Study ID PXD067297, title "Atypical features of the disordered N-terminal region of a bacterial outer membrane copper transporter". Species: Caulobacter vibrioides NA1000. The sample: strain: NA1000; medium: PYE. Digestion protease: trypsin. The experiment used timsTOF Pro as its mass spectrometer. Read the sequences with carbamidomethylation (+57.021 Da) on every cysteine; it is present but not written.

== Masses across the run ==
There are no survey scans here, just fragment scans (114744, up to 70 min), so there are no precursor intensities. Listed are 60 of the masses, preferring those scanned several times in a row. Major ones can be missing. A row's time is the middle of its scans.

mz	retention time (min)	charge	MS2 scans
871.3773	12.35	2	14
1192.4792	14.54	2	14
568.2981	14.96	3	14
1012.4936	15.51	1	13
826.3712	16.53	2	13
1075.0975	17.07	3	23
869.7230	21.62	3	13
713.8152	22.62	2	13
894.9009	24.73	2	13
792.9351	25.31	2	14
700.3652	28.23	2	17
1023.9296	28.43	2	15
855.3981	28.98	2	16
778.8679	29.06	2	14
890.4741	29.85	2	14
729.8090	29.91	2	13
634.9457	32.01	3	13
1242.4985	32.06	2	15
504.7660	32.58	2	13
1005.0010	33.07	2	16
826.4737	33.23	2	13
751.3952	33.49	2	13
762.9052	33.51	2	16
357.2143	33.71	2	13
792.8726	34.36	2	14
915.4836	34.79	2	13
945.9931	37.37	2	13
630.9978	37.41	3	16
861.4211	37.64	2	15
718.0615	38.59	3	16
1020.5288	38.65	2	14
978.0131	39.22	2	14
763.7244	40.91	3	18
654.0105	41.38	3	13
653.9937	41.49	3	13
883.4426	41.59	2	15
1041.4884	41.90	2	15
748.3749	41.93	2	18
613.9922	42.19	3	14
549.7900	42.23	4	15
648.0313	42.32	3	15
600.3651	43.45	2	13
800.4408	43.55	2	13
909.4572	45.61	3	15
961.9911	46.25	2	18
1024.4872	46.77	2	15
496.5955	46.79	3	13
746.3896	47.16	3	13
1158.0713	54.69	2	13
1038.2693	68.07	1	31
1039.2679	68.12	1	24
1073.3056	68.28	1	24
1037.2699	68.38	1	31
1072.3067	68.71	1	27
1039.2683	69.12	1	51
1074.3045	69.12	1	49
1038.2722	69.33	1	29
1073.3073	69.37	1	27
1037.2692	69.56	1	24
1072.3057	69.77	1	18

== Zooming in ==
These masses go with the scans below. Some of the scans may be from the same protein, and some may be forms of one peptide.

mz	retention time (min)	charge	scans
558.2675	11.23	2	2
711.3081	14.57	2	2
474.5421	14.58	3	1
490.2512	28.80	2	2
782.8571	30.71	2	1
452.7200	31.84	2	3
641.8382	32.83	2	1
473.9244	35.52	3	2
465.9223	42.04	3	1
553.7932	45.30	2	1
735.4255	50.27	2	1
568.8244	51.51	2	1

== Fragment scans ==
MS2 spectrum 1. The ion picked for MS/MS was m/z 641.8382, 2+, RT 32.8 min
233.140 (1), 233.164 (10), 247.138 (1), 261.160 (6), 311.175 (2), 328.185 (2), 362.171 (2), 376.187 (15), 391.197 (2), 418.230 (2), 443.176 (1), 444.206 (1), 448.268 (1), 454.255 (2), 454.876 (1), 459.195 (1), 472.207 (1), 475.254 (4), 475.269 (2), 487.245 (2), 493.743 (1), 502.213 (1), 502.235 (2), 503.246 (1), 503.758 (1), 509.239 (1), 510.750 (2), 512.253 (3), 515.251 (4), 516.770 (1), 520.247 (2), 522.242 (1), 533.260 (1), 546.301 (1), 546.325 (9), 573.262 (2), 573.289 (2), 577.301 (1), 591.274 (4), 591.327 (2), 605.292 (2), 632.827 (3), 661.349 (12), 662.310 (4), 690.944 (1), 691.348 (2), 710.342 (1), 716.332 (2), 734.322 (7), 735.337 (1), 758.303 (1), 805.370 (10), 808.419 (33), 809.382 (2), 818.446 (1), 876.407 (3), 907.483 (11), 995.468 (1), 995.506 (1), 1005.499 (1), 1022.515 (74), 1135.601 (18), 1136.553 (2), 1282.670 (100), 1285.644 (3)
Peak assignments: y4 (418.230), y5 +K (546.325), y6 +D (661.349), y7 +F (808.419), y8 +V (907.483), y8²⁺ (454.255), y9 +D (1022.515), y10 +I (1135.601), b2 +FI (261.160), b3 +D (376.187), b4 +V (475.254), b9²⁺ (533.260), b10 +A (1136.553), y9-NH3 (1005.499), y9-NH3²⁺ (503.246), a2 (233.164), precursor-H2O²⁺ (632.827), precursor (1282.670), int. IDV (328.185), int. DVF (362.171), int. FDK (391.197), int. DKEA (444.206)
First choice: FIDVFDKEAAK
Confidence: 99%

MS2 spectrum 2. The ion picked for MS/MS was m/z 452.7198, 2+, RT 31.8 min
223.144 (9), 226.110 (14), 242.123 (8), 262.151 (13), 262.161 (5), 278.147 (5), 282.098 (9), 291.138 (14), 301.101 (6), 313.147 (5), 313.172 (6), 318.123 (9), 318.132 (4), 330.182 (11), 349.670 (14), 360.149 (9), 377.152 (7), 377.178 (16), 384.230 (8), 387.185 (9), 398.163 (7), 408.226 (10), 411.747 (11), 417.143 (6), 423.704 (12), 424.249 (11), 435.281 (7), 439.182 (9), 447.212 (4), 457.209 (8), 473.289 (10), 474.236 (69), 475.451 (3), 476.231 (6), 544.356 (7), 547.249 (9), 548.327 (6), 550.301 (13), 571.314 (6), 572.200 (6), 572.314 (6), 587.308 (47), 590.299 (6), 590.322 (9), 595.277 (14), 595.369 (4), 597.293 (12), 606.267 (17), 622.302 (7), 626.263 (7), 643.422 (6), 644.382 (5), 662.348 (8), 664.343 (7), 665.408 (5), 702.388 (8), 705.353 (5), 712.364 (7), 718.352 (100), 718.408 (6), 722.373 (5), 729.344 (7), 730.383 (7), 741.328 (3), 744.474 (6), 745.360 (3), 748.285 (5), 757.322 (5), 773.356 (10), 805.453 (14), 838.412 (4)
Peak assignments: y2 +SR (262.151), y3 +D (377.178), y4 +P (474.236), y5 +I (587.308), y6 +M (718.352), b2 +WM (318.123), y3-NH3 (360.149), y4-NH3 (457.209)
First choice: WMIPDSR
Confidence: 99%

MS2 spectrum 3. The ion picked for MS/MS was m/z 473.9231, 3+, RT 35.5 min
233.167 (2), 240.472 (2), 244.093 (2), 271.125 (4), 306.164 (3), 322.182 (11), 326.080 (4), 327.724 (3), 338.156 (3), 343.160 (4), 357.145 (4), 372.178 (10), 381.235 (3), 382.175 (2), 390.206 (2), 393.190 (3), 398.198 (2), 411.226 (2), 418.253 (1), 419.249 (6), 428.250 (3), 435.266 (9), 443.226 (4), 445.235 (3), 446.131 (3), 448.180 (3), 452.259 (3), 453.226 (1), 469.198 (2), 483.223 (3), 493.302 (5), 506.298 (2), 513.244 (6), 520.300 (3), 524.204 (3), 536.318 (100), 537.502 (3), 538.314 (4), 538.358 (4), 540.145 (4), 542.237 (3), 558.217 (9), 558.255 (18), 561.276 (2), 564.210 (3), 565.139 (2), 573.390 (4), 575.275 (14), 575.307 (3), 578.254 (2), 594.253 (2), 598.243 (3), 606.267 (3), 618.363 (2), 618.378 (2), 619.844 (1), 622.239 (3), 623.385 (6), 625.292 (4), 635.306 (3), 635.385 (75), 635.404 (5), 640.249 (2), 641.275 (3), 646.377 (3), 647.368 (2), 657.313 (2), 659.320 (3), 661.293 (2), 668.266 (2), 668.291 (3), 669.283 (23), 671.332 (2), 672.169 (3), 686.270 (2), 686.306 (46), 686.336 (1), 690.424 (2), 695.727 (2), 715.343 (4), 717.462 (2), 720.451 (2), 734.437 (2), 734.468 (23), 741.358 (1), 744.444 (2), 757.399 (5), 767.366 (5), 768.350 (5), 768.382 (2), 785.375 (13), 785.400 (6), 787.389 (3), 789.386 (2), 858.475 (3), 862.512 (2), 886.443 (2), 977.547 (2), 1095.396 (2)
Peak assignments: y2 +FR (322.182), y3 +L (435.266), y4 +T (536.318), y5 +V (635.385), y6 +V (734.468), y7 +Q (862.512), y8 +D (977.547), b4 (443.226), b5 +D (558.255), b6 +Q (686.306), b7 +V (785.375), b7²⁺ (393.190), y3-NH3 (418.253), y5-NH3 (618.363), b6-H2O (668.291), b6-NH3 (669.283), b7-H2O (767.366), b7-NH3 (768.350), int. NE (244.093), int. DQV (343.160), int. QVVT (428.250)
First choice: KNEADQVVTLFR
Confidence: 99%

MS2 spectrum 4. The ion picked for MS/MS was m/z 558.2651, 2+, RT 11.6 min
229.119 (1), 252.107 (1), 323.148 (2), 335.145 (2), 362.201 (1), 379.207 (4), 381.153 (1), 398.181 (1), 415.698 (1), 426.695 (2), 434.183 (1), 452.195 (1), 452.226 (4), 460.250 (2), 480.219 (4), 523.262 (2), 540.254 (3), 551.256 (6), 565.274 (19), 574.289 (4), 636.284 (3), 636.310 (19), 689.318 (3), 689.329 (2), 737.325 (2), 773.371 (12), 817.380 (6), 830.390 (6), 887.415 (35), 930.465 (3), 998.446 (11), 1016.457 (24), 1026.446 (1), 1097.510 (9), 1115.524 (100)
Peak assignments: y3 +FGR (379.207), y5 +GE (565.274), y6 +A (636.310), y7 +H (773.371), y8 +G (830.390), y8²⁺ (415.698), y9 +G (887.415), y10 +E (1016.457), b2 +VE (229.119), b5 +GGH (480.219), b6 +A (551.256), b8 +GE (737.325), y10-H2O (998.446), a5 (452.226), a6 (523.262), precursor (1115.524), int. GGHA (323.148), int. EGGH (381.153)
First choice: VEGGHAGEFGR
Confidence: 99%

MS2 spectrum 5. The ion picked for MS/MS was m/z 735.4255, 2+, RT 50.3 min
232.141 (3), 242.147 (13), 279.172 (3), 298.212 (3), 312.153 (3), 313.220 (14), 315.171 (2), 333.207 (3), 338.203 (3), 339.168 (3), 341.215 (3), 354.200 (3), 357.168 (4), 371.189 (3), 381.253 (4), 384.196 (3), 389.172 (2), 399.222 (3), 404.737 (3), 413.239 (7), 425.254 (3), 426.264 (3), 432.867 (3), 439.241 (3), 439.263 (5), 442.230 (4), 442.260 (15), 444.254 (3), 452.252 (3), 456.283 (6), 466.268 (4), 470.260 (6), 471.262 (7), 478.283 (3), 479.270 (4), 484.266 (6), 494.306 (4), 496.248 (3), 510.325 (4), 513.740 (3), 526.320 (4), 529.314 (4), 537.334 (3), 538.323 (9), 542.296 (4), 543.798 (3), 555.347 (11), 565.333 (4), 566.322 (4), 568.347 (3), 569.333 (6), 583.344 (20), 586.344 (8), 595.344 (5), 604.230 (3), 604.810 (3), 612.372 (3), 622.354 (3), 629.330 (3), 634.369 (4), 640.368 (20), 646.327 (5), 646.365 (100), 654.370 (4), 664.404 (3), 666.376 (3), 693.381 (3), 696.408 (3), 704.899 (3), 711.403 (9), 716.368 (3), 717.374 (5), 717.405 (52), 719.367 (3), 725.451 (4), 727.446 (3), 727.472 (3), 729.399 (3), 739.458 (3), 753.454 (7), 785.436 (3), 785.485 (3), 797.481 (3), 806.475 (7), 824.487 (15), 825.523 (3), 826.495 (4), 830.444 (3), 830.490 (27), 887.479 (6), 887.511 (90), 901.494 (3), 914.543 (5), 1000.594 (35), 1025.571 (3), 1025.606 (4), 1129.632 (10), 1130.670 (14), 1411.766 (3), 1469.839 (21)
Peak assignments: y2 +GR (232.141), y4 +FV (478.283), y6 +PA (646.365), y7 +A (717.405), y8 +L (830.490), y9 +G (887.511), y9²⁺ (444.254), y10 +L (1000.594), y11 +E (1129.632), b3 +ALG (242.147), b4 +V (341.215), b5 +E (470.260), b6 +L (583.344), b7 +G (640.368), b8 +L (753.454), b9 +A (824.487), y6-NH3 (629.330), y13-H2O²⁺ (634.369), b5-H2O (452.252), b6-H2O (565.333), b7-H2O (622.354), b9-H2O (806.475), a6 (555.347), a7 (612.372), a8 (725.451), precursor (1469.839), int. LGVE (399.222), int. ELGL (413.239)
First choice: ALGVELGLAPAFVGR
Confidence: 99%

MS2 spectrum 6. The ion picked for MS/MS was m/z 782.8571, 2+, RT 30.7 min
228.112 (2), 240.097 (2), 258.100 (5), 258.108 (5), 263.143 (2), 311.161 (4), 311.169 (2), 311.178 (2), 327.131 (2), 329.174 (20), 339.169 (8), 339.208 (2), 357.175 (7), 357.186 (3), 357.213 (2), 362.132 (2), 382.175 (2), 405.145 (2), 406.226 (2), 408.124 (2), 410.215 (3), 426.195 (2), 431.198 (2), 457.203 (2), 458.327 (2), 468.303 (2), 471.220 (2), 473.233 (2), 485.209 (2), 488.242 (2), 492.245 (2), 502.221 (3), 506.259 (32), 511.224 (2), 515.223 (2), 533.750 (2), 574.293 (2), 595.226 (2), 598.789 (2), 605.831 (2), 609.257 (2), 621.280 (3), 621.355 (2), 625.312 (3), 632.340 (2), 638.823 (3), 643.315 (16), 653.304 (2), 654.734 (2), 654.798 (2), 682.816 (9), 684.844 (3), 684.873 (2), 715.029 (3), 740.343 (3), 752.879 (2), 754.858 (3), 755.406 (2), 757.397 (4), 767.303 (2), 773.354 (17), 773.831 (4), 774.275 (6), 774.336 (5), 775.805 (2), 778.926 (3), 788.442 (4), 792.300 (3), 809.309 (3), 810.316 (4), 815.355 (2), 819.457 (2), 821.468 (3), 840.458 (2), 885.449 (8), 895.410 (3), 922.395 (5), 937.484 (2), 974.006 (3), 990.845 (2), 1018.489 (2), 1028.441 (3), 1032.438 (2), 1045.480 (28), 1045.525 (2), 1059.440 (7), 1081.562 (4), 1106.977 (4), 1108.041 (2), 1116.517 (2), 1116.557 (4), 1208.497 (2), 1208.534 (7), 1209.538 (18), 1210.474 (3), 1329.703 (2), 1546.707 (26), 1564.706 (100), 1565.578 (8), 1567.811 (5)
Peak assignments: y4 (506.259), y5 +H (643.315), y7 +EI (885.449), y8 +C (1045.480), y9 +Y (1208.534), y11²⁺ +GV (682.816), b3 +EAG (258.108), b4 +V (357.175), b7 +YCE (809.309), b8 +I (922.395), b9 +H (1059.440), y5-H2O (625.312), y8-NH3 (1028.441), b3-H2O (240.097), b4-H2O (339.169), b5-H2O (502.221), precursor-NH3²⁺ (774.336), precursor (1564.706)
First choice: EAGVYCEIHPFDK
Confidence: 99%

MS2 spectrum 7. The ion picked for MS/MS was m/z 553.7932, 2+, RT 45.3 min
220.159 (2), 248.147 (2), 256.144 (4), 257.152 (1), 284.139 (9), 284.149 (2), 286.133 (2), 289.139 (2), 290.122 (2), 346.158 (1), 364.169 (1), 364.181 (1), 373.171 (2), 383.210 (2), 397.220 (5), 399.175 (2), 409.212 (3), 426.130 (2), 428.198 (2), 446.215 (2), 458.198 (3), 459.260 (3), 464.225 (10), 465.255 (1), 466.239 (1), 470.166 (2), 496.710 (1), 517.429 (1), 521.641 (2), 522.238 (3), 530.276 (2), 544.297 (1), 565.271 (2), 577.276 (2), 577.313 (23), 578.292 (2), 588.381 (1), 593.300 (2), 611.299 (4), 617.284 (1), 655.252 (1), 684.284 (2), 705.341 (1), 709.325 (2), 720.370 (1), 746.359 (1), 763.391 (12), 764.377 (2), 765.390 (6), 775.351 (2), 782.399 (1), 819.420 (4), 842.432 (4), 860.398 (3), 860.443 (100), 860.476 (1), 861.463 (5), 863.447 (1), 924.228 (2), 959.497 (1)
Peak assignments: y4 (464.225), y5 +I (577.313), y6 +W (763.391), y7 +P (860.443), b4 (530.276), y3-NH3 (346.158), y4-H2O (446.215), y6-NH3 (746.359), y7-H2O (842.432), int. PW-CO (256.144), int. PW (284.139), int. VPW (383.210), int. PWI (397.220)
First choice: FVPWITGMR
Confidence: 99%

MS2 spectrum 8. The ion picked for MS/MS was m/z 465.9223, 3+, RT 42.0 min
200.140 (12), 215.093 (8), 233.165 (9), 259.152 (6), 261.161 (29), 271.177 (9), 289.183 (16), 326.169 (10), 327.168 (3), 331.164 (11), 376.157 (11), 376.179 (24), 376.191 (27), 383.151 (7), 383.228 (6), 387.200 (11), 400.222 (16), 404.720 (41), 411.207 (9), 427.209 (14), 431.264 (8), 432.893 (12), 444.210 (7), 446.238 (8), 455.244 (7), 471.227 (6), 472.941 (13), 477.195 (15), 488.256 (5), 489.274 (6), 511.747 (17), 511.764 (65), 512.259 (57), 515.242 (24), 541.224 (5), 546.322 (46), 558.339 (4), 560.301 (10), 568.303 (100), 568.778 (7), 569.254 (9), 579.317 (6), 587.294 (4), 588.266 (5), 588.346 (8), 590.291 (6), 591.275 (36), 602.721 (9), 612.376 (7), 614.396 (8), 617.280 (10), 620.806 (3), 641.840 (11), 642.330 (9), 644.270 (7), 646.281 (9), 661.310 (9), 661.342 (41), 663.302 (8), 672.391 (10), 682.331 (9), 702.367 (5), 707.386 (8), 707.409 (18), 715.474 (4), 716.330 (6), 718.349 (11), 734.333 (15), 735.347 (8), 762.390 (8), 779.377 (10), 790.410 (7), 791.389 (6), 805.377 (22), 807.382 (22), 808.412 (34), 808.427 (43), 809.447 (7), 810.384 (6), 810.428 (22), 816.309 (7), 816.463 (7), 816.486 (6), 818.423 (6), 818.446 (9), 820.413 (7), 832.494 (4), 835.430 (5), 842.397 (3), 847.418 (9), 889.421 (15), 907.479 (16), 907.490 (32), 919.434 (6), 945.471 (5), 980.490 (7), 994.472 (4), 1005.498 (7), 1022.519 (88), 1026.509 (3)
Relative to scan 1, this peptide measures about 113.08 Da heavier. The peaks in common include that scan's y5, y6, y7, y8 and y9. Shifted by that mass: scan 1's b3 to 489.274 (b4 here), b4 to 588.346 (b5 here).
Peak assignments: y3 +AAK (289.183), y5 +KE (546.322), y6 +D (661.342), y7 +F (808.427), y7²⁺ (404.720), y8 +V (907.490), y9 +D (1022.519), y9²⁺ (511.764), y10²⁺ +I (568.303), y11²⁺ +F (641.840), b2 +LF (261.161), b4 +ID (489.274), b5 +V (588.346), y2-H2O (200.140), y3-H2O (271.177), y4-H2O (400.222), y7-H2O (790.410), y7-NH3 (791.389), y9-NH3 (1005.498), a2 (233.165), int. FID (376.191), int. DKEA (444.210)
First choice: LFIDVFDKEAAK
Confidence: 99%

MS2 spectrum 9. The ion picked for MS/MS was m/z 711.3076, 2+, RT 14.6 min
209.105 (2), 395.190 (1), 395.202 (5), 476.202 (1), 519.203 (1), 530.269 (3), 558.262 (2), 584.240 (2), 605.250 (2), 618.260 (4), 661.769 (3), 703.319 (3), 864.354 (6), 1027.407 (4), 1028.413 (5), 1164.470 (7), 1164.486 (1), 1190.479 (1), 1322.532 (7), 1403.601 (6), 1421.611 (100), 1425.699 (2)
Peak assignments: y4 (476.202), y5 +E (605.250), y7 +CV (864.354), y8 +Y (1027.407), y9 +H (1164.470), y10²⁺ +A (618.260), y11 +S (1322.532), y11²⁺ (661.769), b4 (395.202), b5 +Y (558.262), b10 (1190.479), a5 (530.269), precursor (1421.611)
First choice: VSAHYCVEEDGR
Confidence: 99%

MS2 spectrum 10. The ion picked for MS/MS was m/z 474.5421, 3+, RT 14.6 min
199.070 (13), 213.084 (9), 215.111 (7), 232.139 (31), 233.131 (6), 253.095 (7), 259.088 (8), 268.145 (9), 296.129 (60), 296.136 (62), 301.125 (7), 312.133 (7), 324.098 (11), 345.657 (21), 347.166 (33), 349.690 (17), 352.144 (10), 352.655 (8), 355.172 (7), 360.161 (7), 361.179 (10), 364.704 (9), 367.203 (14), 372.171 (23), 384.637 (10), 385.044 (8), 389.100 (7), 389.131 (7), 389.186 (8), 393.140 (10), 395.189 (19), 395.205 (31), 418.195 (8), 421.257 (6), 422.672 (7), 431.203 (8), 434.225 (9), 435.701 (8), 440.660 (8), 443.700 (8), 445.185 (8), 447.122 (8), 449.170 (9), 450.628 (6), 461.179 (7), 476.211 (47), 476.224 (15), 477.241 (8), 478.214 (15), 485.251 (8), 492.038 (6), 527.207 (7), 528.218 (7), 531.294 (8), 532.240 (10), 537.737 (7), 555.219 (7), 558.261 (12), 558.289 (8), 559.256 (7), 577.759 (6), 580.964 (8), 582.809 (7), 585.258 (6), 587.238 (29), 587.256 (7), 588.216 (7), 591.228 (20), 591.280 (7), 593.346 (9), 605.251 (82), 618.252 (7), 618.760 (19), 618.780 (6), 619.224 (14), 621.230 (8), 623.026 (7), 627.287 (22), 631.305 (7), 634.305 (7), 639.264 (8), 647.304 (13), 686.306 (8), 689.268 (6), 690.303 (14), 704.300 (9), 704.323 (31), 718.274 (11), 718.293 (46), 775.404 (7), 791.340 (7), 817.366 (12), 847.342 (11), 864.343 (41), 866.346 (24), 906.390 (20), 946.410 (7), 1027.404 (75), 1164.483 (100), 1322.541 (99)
The same neutral mass as scan 9, at another charge and at about the same time. Recurring here: that scan's b5, y4, y5, y7, y8, y9, y10²⁺ and y11.
Peak assignments: y2 +GR (232.139), y3 +D (347.166), y4 +E (476.211), y5 +E (605.251), y6 +V (704.323), y7 +C (864.343), y8 +Y (1027.404), y9 +H (1164.483), y10²⁺ +A (618.252), y11 +S (1322.541), b4 (395.205), b5 +Y (558.261), b6 +C (718.293), b7 +V (817.366), b8 +E (946.410), y2-NH3 (215.111), y5-H2O (587.238), y5-NH3 (588.216), y6-H2O (686.306), a6 (690.303), int. SAH (296.136), int. YC (324.098)
First choice: VSAHYCVEEDGR
Confidence: 99%

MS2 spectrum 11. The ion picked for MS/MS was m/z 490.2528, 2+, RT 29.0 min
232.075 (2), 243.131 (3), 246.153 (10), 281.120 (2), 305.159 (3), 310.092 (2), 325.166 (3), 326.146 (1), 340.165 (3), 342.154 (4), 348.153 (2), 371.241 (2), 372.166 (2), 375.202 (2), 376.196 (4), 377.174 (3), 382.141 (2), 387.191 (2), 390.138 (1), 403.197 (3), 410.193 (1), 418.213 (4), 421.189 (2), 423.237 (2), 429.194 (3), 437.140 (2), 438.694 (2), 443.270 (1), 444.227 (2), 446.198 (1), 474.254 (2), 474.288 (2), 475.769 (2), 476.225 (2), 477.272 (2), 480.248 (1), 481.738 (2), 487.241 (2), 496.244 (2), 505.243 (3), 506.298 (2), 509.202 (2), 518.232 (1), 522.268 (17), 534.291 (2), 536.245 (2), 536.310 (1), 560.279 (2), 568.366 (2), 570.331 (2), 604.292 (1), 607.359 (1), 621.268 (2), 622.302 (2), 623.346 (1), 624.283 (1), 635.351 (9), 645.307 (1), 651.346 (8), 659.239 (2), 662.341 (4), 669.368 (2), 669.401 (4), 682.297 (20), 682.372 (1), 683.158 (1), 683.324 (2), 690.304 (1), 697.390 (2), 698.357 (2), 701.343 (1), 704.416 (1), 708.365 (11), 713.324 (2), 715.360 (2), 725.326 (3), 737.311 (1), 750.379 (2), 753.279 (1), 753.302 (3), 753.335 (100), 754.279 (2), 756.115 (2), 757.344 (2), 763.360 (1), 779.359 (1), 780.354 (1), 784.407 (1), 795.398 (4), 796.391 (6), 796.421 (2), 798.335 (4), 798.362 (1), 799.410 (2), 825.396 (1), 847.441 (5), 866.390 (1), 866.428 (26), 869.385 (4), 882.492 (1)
Peak assignments: y2 +AR (246.153), y3 +E (375.202), y4 +F (522.268), y5 +C (682.297), y6 +A (753.335), y6²⁺ (377.174), y7 +I (866.428), y4-NH3 (505.243), precursor-NH3²⁺ (481.738), int. AC (232.075)
First choice: LIACFEAR
Confidence: 99%
Likely also present: LASGDLTFR [z=2] - y3 (423.237), y5 (651.346), y6 (708.365), y7 (795.398)

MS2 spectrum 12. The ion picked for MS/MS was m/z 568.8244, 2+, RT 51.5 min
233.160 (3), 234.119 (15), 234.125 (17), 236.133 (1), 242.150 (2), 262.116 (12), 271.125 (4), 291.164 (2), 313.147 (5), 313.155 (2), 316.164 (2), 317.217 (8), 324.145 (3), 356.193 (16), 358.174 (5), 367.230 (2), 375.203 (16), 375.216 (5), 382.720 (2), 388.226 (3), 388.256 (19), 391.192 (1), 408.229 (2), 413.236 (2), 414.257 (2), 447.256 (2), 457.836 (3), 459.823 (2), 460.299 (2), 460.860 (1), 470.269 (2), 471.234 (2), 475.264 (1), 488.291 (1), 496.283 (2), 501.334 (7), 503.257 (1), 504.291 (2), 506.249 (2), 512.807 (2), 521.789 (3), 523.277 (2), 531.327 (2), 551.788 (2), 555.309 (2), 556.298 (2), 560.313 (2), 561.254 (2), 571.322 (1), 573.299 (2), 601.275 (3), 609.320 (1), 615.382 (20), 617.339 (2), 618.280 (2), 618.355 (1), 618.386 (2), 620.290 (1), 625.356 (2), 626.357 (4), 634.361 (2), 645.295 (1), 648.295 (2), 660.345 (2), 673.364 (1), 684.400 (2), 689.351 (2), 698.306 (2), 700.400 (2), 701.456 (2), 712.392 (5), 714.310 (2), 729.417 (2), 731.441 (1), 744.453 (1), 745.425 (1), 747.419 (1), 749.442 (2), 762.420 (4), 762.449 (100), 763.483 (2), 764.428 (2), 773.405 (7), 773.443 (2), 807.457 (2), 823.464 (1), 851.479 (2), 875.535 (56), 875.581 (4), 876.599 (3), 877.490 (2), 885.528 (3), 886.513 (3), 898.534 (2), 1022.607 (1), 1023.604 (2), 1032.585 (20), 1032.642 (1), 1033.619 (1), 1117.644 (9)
Peak assignments: y3 +GLK (317.217), y4 +A (388.256), y5 +I (501.334), y6 +N (615.382), y7 +F (762.449), y8 +L (875.535), y9 +F (1022.607), b2 +NF (262.116), b3 +L (375.203), y7-NH3 (745.425), b3-NH3 (358.174), a2 (234.125), precursor-NH3²⁺ (560.313), int. IAG (242.150), int. NIAG (356.193), int. FLF (408.229)
First choice: NFLFNIAGLK
Confidence: 99%

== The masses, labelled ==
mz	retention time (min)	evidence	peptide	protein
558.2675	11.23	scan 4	VEGGHAGEFGR	guaA
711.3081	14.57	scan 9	VSAHYCVEEDGR	N-acetylmuramoyl-L-alanine amidase (A0A0H3CAA9)
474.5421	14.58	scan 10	VSAHYCVEEDGR	N-acetylmuramoyl-L-alanine amidase (A0A0H3CAA9)
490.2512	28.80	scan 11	LIACFEAR	Coenzyme Q-binding protein (A0A0H3C8V5)
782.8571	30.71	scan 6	EAGVYCEIHPFDK	guaA
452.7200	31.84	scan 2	WMIPDSR	N-acetylmuramoyl-L-alanine amidase (A0A0H3CAA9)
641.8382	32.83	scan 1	FIDVFDKEAAK	guaA
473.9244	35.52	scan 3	KNEADQVVTLFR	guaA
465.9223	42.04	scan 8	LFIDVFDKEAAK	guaA
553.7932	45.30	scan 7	FVPWITGMR	Coenzyme Q-binding protein (A0A0H3C8V5)
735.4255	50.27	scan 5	ALGVELGLAPAFVGR	guaA
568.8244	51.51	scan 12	NFLFNIAGLK	guaA

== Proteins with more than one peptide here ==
- Scans 1, 3, 4, 5, 6, 8 and 12: 7 peptides of GMP synthase [glutamine-hydrolyzing] (guaA, B8GVI7). These scans cover residues 29-41, 100-110, 191-200, 262-273, 309-320 and 381-395 of its 520 residues.
- Scans 2, 9 and 10: 2 peptides of N-acetylmuramoyl-L-alanine amidase (CCNA_02650, A0A0H3CAA9). These scans cover residues 47-58 and 123-129 of its 242 residues.
- Scans 7 and 11: 2 peptides of Coenzyme Q-binding protein (CCNA_01810, A0A0H3C8V5). These scans cover residues 30-38 and 134-141 of its 148 residues.